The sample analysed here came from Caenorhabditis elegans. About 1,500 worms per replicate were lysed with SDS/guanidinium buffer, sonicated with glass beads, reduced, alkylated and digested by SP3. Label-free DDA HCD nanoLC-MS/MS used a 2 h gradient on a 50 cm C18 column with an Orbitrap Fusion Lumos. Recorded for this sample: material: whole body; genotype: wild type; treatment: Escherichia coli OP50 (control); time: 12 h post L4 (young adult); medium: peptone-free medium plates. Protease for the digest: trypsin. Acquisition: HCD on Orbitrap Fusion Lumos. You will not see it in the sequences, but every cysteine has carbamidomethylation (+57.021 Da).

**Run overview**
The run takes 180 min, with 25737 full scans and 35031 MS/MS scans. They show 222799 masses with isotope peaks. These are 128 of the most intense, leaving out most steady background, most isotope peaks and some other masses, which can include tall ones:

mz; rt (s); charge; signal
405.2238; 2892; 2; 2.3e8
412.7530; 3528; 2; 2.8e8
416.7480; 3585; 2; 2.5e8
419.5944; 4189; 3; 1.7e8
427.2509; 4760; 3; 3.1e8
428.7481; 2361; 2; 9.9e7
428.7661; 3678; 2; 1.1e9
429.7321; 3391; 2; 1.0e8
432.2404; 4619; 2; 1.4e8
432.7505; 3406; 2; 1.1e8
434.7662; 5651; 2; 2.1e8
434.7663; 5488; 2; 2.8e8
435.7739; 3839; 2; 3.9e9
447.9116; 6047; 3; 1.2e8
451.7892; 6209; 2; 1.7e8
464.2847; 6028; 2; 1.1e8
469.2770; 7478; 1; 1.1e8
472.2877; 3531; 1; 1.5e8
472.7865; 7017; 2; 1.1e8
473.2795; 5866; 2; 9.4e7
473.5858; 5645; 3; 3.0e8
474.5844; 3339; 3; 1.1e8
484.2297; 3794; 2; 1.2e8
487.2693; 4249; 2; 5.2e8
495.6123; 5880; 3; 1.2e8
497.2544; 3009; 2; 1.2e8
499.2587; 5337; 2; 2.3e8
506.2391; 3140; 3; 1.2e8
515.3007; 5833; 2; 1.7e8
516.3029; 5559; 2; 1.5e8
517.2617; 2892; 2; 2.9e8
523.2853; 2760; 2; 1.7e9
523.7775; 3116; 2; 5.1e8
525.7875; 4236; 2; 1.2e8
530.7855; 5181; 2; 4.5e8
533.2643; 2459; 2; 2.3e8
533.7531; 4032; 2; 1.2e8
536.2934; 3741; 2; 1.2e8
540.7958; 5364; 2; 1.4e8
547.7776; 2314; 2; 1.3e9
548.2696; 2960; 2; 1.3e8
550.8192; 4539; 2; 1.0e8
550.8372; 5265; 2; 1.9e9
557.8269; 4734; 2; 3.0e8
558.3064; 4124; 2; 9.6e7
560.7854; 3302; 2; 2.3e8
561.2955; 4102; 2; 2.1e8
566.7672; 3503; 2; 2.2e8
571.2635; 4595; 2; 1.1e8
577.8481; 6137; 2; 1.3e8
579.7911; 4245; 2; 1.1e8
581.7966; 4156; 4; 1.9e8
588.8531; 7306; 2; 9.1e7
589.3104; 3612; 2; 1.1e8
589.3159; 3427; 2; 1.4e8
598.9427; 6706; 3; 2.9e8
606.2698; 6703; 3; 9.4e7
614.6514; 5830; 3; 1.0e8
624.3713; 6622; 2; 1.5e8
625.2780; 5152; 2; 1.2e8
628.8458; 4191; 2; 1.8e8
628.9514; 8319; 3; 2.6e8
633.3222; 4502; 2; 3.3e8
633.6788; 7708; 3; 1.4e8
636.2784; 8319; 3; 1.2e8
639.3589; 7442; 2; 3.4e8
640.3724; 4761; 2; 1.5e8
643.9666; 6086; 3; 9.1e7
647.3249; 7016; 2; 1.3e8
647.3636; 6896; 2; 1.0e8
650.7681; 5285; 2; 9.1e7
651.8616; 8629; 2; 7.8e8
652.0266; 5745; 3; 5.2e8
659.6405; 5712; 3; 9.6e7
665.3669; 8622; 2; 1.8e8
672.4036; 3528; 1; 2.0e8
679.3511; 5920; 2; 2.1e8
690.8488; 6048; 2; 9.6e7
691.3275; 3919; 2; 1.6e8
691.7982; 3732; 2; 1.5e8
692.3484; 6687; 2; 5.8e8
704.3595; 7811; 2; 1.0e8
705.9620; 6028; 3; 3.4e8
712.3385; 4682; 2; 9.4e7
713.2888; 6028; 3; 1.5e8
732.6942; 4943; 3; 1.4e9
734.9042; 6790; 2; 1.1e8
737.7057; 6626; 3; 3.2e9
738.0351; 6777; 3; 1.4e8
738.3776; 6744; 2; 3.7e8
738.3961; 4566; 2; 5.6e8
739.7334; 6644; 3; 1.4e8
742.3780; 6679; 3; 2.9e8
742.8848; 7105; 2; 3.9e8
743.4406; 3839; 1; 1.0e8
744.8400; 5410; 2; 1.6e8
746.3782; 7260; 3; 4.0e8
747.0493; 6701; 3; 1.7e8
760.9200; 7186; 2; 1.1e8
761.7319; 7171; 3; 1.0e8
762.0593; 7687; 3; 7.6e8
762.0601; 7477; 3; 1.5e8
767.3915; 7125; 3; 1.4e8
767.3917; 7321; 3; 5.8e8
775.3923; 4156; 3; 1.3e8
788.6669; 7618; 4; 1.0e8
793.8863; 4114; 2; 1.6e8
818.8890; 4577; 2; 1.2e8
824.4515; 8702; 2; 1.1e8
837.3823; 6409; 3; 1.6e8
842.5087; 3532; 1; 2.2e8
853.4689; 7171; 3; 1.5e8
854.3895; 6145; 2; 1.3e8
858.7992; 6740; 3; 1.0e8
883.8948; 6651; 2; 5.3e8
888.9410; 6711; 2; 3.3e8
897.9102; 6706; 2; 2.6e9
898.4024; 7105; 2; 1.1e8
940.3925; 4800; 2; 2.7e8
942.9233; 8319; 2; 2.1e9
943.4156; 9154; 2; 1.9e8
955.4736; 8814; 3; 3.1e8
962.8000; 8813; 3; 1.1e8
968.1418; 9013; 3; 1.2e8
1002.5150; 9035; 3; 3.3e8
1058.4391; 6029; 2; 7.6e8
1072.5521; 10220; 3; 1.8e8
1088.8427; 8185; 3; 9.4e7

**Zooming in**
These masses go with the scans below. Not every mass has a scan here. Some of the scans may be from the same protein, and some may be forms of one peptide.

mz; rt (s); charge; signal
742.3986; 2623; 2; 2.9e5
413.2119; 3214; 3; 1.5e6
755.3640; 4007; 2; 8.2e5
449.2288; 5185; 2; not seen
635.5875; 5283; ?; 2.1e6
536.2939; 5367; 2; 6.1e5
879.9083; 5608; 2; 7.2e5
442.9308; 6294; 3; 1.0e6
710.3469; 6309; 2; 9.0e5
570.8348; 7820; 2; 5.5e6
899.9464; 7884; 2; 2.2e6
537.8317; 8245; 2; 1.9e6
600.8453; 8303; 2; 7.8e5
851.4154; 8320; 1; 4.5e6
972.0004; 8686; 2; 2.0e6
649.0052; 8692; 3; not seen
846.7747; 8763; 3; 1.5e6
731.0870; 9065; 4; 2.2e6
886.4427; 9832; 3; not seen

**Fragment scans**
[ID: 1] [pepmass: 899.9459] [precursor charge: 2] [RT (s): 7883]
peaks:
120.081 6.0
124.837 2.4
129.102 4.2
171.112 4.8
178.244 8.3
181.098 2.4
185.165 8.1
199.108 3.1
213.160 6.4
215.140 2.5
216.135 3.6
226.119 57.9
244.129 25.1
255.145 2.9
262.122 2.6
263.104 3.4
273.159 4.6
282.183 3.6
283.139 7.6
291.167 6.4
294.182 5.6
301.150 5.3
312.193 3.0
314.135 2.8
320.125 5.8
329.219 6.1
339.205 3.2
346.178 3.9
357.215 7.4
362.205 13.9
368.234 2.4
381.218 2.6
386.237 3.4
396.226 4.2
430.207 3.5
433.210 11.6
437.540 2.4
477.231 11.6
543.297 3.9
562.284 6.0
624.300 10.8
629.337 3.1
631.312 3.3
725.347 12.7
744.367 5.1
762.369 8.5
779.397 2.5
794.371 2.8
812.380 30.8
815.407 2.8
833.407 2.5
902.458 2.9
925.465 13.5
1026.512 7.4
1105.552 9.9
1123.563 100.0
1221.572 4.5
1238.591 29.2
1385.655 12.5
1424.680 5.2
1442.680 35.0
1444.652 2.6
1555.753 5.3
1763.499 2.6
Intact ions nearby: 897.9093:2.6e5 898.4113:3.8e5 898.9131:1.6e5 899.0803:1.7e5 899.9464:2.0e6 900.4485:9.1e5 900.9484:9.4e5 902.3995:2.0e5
Peaks accounted for:
120.081: imm(F)
129.102: y1-H2O
171.112: internal-IG
181.098: internal-PT-H2O
185.165: internal-VI-CO
199.108: internal-PT
213.160: internal-VI
215.140: internal-TL
216.135: a3
226.119: b3-H2O
244.129: b3
263.104: internal-FD
273.159: y3-H2O
291.167: y3
294.182: internal-PTL-H2O
312.193: internal-PTL
314.135: internal-DPT
320.125: internal-GFD
329.219: a4
339.205: b4-H2O
357.215: b4
362.205: y4
396.226: b5-H2O
433.210: internal-IGFD
477.231: y5
543.297: b6-H2O
562.284: y11^2
624.300: y6
725.347: y7
794.371: y8-H2O
812.380: y8
925.465: y9
1026.512: y10
1105.552: y11-H2O
1123.563: y11
1221.572: y12-NH3
1238.591: y12
1385.655: y13
1424.680: y14-H2O
1442.680: y14
1555.753: y15
Possible sequences:
1. GSVIGFDPTLSTFDAGSK	99%

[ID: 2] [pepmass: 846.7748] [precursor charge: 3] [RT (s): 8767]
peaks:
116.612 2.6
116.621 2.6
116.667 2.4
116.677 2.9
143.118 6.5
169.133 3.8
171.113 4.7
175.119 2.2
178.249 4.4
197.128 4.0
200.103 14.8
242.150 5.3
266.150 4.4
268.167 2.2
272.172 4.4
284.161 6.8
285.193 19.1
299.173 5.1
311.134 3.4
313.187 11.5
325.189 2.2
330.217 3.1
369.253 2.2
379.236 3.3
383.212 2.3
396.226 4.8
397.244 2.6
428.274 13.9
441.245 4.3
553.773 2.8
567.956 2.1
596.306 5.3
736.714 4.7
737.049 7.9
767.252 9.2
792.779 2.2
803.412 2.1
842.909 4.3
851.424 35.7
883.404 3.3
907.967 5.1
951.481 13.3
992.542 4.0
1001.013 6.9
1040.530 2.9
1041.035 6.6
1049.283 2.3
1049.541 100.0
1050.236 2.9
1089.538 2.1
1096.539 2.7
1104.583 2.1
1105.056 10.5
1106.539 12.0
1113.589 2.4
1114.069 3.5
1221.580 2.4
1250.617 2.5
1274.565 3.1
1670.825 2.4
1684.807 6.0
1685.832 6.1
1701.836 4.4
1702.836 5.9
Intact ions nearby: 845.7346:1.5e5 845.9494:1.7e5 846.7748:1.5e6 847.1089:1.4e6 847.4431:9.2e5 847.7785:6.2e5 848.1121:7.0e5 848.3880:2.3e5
Peaks accounted for:
143.118: internal-GL-CO
169.133: internal-PV-CO
171.113: internal-GL
175.119: y1
197.128: internal-PV
200.103: b3
242.150: internal-LQ
266.150: internal-PVS-H2O
268.167: internal-IPG
272.172: y2
284.161: internal-PVS
285.193: a4
299.173: internal-GLQ
313.187: b4
325.189: internal-QPV
396.226: internal-GLQP
397.244: internal-PVSI
428.274: y3
441.245: b5
553.773: y8^2
596.306: internal-PGNLVD
842.909: y14-NH3^2
851.424: y14^2
907.967: y15^2
951.481: y16^2
1001.013: y17^2
1040.530: y18-H2O^2
1041.035: y18-NH3^2
1049.541: y18^2
1105.056: y19-NH3^2
1106.539: y8
1684.807: y14-NH3
1701.836: y14
1702.836: y14+i
Possible sequences:
1. AAGLQPVSIPGNLVDEFWTDRPR	99%

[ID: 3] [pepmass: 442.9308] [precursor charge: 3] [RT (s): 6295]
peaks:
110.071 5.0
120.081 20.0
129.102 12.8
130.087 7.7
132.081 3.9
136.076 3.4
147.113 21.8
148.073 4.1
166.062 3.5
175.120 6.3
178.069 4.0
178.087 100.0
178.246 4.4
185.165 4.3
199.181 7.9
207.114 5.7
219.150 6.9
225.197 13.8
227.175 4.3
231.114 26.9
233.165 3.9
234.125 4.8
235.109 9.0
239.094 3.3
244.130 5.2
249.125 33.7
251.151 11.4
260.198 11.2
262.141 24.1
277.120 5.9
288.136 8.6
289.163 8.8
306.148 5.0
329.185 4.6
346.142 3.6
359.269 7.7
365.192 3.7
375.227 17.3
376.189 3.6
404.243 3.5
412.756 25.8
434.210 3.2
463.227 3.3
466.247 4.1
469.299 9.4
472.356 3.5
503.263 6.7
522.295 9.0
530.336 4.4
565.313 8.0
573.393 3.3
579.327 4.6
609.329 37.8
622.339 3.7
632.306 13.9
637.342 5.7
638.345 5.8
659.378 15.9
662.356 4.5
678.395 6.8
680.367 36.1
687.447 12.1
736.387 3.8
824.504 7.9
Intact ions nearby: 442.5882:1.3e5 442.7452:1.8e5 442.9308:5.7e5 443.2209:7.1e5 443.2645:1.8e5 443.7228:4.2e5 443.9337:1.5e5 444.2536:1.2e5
Peaks accounted for:
110.071: imm(H)
120.081: imm(F)
129.102: y1-H2O
130.087: y1-NH3
147.113: y1
249.125: a2
260.198: y2
277.120: b2
329.185: internal-NTL
359.269: y3
365.192: internal-LHN
404.243: y7-NH3^2
412.756: y7^2
466.247: internal-LHNT
469.299: y8^2
472.356: y4
573.393: y5
622.339: b5-H2O
687.447: y6
736.387: b6-H2O
824.504: y7
Possible sequences:
1. EFILHNTLVLK	99%

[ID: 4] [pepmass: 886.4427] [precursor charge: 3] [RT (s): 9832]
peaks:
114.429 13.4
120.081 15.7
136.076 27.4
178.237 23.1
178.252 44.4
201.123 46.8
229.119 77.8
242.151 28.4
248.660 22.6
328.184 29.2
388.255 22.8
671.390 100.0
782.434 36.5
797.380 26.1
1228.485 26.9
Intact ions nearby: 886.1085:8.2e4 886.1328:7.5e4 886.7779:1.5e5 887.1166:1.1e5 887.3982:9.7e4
Peaks accounted for:
120.081: imm(F)
136.076: imm(Y)
201.123: a2
229.119: b2
242.151: internal-IQ
328.184: b3
388.255: y3
671.390: y5
782.434: y6-NH3
Possible sequences:
1. DLVPDM[+15.9949]NLFYAQYASIQPWIQK via the M+1 peak	55%

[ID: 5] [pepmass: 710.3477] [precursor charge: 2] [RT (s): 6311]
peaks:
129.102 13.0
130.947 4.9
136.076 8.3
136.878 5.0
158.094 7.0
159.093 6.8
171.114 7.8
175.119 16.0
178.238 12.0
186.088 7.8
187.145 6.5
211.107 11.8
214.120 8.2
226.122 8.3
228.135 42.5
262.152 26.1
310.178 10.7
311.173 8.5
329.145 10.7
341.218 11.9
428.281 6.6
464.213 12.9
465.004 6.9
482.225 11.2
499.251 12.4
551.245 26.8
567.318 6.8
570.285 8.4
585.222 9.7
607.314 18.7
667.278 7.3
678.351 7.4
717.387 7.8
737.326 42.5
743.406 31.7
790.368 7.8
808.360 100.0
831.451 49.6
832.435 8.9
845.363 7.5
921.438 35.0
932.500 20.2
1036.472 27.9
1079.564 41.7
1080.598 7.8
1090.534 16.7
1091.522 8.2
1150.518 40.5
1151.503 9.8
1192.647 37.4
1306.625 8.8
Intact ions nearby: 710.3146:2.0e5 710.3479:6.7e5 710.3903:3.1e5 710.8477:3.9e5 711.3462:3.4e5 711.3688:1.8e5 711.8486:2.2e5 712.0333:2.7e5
Peaks accounted for:
158.094: y1-NH3
159.093: imm(W)
171.114: b2
175.119: y1
214.120: internal-VN
262.152: y2
329.145: internal-VND
464.213: y4
482.225: b5-NH3
499.251: b5
551.245: y5
737.326: y6
808.360: y7
921.438: y8
1036.472: y9
1150.518: y10
1306.625: y12
Possible sequences:
1. LGVNDIAWSSDSR	99%

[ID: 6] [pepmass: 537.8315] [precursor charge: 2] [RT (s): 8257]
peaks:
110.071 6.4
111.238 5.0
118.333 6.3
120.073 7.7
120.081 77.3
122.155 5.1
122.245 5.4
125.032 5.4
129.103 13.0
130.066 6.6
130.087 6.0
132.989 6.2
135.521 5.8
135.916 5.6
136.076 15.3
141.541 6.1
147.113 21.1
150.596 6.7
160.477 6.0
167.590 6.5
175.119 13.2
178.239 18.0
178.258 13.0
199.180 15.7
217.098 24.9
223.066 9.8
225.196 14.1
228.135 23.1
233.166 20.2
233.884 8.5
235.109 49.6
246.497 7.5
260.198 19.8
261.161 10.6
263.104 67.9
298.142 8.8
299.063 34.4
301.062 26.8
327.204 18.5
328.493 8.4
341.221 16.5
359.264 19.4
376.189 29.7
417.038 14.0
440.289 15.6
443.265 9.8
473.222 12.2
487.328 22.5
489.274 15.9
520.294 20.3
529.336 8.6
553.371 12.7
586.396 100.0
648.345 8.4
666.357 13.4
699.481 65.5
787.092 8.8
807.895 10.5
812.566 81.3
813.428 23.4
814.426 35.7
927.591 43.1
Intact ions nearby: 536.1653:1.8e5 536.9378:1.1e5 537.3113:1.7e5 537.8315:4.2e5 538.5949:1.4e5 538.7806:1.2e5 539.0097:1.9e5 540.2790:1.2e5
Peaks accounted for:
120.081: imm(F)
129.103: y1-H2O
130.087: y1-NH3
147.113: y1
228.135: internal-VQ
235.109: a2
260.198: y2
263.104: b2
327.204: internal-VQV
341.221: internal-LVQ
359.264: y3
376.189: b3
440.289: internal-LVQV
487.328: y4
489.274: b4
586.396: y5
699.481: y6
812.566: y7
927.591: y8
Possible sequences:
1. FDLLVQVLK	99%

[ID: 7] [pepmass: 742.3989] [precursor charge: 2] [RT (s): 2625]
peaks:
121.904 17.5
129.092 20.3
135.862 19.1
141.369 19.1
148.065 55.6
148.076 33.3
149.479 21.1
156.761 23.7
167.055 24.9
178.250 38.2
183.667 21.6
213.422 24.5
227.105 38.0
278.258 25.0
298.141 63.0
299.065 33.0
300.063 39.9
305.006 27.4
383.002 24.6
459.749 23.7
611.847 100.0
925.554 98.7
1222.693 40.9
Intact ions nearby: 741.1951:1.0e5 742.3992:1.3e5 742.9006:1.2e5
Peaks accounted for:
298.141: internal-PEA
611.847: y12^2
925.554: y9
1222.693: y12
Possible sequences:
1. FNPEAPGAKPTVQK	60%

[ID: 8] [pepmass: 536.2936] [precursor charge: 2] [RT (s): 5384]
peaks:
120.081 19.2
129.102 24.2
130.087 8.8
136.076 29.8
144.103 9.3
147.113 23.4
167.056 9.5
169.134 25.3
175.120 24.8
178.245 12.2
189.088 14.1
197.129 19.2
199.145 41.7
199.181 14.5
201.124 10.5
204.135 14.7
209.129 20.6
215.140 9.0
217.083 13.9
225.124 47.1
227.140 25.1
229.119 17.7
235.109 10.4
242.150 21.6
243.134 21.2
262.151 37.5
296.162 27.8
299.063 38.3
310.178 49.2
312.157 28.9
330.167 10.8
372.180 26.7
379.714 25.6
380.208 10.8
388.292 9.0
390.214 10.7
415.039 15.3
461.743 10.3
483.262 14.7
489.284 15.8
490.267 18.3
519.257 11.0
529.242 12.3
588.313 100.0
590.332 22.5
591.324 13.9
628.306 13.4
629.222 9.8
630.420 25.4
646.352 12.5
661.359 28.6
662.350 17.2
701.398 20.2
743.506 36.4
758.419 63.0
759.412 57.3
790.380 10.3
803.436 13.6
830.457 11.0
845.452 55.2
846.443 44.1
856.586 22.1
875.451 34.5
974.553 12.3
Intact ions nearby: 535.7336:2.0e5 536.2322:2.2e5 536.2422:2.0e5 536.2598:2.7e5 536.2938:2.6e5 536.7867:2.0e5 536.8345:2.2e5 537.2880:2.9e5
Peaks accounted for: no ion series assigned
Possible sequences: not identified

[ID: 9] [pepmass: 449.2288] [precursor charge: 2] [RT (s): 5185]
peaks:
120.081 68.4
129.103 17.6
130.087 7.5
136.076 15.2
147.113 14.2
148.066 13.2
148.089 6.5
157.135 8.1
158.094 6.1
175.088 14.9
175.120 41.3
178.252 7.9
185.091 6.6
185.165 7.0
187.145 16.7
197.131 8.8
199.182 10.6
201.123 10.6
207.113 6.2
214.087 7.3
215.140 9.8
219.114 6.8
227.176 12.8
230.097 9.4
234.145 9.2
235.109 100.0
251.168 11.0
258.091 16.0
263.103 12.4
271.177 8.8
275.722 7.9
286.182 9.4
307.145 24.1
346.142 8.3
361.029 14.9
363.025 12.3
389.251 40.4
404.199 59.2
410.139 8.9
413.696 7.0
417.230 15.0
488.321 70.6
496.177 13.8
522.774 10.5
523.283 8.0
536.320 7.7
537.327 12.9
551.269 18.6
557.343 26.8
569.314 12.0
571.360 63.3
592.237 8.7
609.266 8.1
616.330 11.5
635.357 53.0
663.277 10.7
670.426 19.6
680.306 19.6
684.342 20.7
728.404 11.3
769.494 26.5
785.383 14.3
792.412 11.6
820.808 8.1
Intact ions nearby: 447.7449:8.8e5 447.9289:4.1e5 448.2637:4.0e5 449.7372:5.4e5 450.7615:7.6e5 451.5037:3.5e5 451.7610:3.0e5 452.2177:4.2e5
Peaks accounted for:
120.081: imm(F)
158.094: y1-NH3
175.120: y1
235.109: a2
263.103: b2
271.177: y2-NH3
346.142: b3-CH4SO
389.251: y3
410.139: b3
417.230: prec-CH4SO^2
488.321: y4
571.360: y5-CH4SO
635.357: y5
Possible sequences:
1. DFM[+15.9949]VTIR	95%

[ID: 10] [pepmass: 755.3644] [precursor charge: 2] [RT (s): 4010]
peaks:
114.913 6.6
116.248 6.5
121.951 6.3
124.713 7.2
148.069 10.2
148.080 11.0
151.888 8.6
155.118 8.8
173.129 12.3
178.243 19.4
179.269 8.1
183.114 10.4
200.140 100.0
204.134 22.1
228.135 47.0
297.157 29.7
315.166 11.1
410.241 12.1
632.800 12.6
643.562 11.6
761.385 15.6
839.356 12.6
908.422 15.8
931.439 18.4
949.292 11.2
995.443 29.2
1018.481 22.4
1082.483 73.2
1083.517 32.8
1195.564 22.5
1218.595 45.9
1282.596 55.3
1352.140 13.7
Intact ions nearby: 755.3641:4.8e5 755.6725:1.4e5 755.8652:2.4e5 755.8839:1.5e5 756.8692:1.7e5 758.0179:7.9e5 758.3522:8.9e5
Peaks accounted for:
200.140: a2
204.134: y2
228.135: b2
297.157: b3-H2O
315.166: b3
410.241: b4-H2O
632.800: y12-H2O^2
761.385: y7
908.422: y8
995.443: y9
1018.481: y10-CH4SO
1082.483: y10
1195.564: y11
1218.595: y12-CH4SO
1282.596: y12
Possible sequences:
1. NISLSSM[+15.9949]DNNTLGK	99%

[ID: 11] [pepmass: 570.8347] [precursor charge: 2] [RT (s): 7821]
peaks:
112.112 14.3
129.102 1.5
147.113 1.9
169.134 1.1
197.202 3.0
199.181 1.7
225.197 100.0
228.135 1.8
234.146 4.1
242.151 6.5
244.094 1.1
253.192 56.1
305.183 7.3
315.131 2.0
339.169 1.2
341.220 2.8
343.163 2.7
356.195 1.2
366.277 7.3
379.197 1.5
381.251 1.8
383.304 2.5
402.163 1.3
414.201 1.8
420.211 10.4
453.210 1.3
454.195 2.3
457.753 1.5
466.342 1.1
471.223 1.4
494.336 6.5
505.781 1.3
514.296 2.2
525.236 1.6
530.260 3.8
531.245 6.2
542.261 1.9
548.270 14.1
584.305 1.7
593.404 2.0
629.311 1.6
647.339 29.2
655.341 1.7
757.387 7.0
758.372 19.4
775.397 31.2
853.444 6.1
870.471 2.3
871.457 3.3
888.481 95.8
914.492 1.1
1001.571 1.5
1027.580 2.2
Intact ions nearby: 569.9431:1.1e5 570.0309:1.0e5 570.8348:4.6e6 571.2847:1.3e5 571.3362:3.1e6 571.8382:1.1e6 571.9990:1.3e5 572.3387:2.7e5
Peaks accounted for: no ion series assigned
Possible sequences: none found

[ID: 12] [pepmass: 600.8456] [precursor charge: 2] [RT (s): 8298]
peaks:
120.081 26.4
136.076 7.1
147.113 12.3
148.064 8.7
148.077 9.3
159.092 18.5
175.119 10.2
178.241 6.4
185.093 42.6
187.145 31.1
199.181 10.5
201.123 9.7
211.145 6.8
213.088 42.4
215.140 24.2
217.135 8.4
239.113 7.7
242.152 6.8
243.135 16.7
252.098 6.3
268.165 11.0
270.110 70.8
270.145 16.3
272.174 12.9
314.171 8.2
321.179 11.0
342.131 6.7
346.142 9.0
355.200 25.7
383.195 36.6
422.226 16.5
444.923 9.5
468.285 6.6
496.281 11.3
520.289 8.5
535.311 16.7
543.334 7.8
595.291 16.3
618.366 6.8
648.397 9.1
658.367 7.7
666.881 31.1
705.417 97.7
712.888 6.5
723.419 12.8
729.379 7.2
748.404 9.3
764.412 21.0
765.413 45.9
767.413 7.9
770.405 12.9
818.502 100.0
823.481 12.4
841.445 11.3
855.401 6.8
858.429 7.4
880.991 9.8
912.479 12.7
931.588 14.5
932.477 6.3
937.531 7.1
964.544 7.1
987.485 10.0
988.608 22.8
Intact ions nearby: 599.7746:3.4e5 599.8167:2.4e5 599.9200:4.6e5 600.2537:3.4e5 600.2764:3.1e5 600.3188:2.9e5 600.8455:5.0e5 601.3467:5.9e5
Peaks accounted for:
147.113: y1
185.093: a2
187.145: internal-LT-CO
213.088: b2
215.140: internal-LT
252.098: b3-H2O
268.165: internal-PGL
270.110: b3
321.179: y3
355.200: a4
383.195: b4
422.226: y4
468.285: a5
496.281: b5
535.311: y5
543.334: y11^2
648.397: y6
705.417: y7
818.502: y8
931.588: y9
988.608: y10
Possible sequences:
1. DPGLIGLLTSSK	99%

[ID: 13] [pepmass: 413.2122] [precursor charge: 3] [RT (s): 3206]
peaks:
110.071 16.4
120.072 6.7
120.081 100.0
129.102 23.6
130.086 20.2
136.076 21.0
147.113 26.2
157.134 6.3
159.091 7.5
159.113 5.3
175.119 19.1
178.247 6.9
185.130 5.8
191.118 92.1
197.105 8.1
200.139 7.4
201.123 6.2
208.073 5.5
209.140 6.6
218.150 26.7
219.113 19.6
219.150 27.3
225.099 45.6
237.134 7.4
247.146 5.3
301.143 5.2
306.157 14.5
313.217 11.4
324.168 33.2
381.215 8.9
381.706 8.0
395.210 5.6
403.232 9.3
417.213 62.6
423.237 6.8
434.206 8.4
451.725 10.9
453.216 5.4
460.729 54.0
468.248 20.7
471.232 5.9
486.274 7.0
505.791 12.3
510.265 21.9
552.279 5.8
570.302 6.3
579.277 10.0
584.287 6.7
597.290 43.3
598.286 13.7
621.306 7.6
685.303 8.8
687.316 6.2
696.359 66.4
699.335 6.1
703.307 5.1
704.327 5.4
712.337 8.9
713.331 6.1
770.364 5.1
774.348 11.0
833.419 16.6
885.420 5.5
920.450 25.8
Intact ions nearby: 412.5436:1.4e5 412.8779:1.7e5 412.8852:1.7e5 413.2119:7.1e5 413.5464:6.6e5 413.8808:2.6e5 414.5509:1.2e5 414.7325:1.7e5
Peaks accounted for:
110.071: imm(H)
120.081: imm(F)
129.102: y1-H2O
130.086: y1-NH3
136.076: imm(Y)
147.113: y1
191.118: a2
197.105: internal-SH-CO
200.139: y2-H2O
201.123: y2-NH3
209.140: internal-HV-CO
218.150: y2
219.113: b2
219.150: internal-FV-CO
225.099: internal-SH
237.134: internal-HV
247.146: internal-FV
306.157: internal-VSH-H2O
324.168: internal-VSH
381.215: y3
417.213: y7^2
423.237: internal-VSHV
451.725: y8-H2O^2
460.729: y8^2
468.248: y4
510.265: y9^2
579.277: y5-H2O
597.290: y5
696.359: y6
833.419: y7
920.450: y8
Possible sequences:
1. AFVSHVESYAK	99%

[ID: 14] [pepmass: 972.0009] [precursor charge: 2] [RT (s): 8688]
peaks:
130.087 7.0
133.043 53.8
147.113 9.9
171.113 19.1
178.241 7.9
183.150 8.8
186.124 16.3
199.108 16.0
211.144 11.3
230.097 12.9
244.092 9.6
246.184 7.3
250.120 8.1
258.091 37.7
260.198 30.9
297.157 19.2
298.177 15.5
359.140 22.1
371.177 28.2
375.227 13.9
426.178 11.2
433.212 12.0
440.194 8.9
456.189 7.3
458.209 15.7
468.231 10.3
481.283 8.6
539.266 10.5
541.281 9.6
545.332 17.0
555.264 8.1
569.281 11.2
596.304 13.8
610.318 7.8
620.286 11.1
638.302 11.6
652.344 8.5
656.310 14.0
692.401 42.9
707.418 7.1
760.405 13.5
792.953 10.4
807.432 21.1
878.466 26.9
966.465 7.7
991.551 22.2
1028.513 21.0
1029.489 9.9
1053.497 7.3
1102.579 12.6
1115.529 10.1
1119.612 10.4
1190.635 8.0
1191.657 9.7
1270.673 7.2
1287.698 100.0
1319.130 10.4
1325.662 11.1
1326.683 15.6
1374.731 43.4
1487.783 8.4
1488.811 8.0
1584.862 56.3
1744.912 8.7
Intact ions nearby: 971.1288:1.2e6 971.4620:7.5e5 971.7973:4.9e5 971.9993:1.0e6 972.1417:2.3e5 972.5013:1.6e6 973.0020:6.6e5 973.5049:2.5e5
Peaks accounted for:
130.087: y1-NH3
133.043: imm(C(cam))
147.113: y1
171.113: a2
183.150: internal-PL-CO
199.108: b2
211.144: internal-PL
230.097: internal-PC-CO
258.091: internal-PC
260.198: y2
297.157: internal-PAQ
298.177: internal-PLS
359.140: b3
371.177: internal-CPL
375.227: y3
433.212: internal-DFGL
456.189: b4
458.209: internal-CPLS
468.231: internal-PCPL
481.283: internal-PAQLA
541.281: a5
545.332: y5
555.264: internal-PCPLS
569.281: b5
596.304: internal-PAQLAD
638.302: b6-H2O
656.310: b6
692.401: y6
807.432: y7
878.466: y8
991.551: y9
1102.579: y10-NH3
1119.612: y10
1190.635: y11
1270.673: y12-NH3
1287.698: y12
1374.731: y13
1584.862: y15
1744.912: y16
Possible sequences:
1. TPCPLSPAQLADFGLDIK	99%

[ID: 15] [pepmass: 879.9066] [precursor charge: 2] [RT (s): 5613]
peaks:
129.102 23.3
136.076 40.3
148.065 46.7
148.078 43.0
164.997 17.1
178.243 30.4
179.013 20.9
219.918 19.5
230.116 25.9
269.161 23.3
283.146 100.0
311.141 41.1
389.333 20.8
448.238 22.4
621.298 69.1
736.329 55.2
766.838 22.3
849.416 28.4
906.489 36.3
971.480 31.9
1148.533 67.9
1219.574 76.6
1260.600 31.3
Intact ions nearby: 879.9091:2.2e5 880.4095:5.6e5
Peaks accounted for:
129.102: y1-H2O
136.076: imm(Y)
230.116: internal-TQ
283.146: a2
311.141: b2
621.298: y5
736.329: y6
849.416: y7
1148.533: y10
1219.574: y11
Possible sequences:
1. YFTQAGNQLDSNSWK	90%

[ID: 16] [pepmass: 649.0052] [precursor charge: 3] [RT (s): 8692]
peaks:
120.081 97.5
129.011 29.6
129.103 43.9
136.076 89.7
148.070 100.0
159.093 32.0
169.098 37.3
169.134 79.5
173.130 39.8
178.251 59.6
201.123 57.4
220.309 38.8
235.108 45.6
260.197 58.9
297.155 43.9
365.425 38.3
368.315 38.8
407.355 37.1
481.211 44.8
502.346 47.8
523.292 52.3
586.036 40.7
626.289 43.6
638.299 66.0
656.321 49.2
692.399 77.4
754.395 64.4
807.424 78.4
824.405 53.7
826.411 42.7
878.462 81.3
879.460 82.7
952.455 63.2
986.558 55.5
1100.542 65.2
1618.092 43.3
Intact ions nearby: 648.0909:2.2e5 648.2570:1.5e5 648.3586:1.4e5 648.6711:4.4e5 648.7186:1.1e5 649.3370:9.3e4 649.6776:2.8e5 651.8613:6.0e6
Peaks accounted for:
120.081: imm(F)
129.103: y1-H2O
260.197: y2
297.155: internal-PAQ
638.299: b6-H2O
692.399: y6
807.424: y7
824.405: b8
878.462: y8
879.460: y8+i
952.455: b9
Possible sequences:
1. TPCPLSPAQLADFGLDIK via the M+2 peak	90%

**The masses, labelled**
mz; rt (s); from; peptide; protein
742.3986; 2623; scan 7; FNPEAPGAKPTVQK (uncertain); sdhb-1, if the peptide is right
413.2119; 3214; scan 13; AFVSHVESYAK; ZK512.2
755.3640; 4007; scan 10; NISLSSM[+15.9949]DNNTLGK; ifg-1
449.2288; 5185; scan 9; DFM[+15.9949]VTIR; ifg-1
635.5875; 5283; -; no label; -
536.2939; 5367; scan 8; no label; -
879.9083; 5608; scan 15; YFTQAGNQLDSNSWK; app-1
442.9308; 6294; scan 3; EFILHNTLVLK; app-1
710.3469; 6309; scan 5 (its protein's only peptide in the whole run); LGVNDIAWSSDSR; wdr-5.1 (rests on one peptide)
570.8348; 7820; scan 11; no label; -
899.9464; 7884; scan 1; GSVIGFDPTLSTFDAGSK; app-1
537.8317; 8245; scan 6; FDLLVQVLK; ifg-1
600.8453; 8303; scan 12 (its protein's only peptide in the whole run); DPGLIGLLTSSK; F59B2.3 (rests on one peptide)
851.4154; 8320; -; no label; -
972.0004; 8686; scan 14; TPCPLSPAQLADFGLDIK; ifg-1
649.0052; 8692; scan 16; TPCPLSPAQLADFGLDIK via the M+2 peak; ifg-1
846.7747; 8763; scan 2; AAGLQPVSIPGNLVDEFWTDRPR; app-1
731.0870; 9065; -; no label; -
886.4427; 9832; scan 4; DLVPDM[+15.9949]NLFYAQYASIQPWIQK via the M+1 peak (uncertain); sdhb-1, if the peptide is right

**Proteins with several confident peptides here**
- Scans 1, 2, 3 and 15: 4 peptides of Xaa-Pro aminopeptidase app-1 (app-1, O44750). These scans cover residues 79-93, 116-133, 140-162 and 437-447 of its 616 residues.
- Scans 6, 9, 10, 14 and 16: 4 peptides of MIF4G domain-containing protein (ifg-1, A0A486WX07). These scans cover residues 393-399, 408-425, 847-860 and 1097-1105 of its 1160 residues.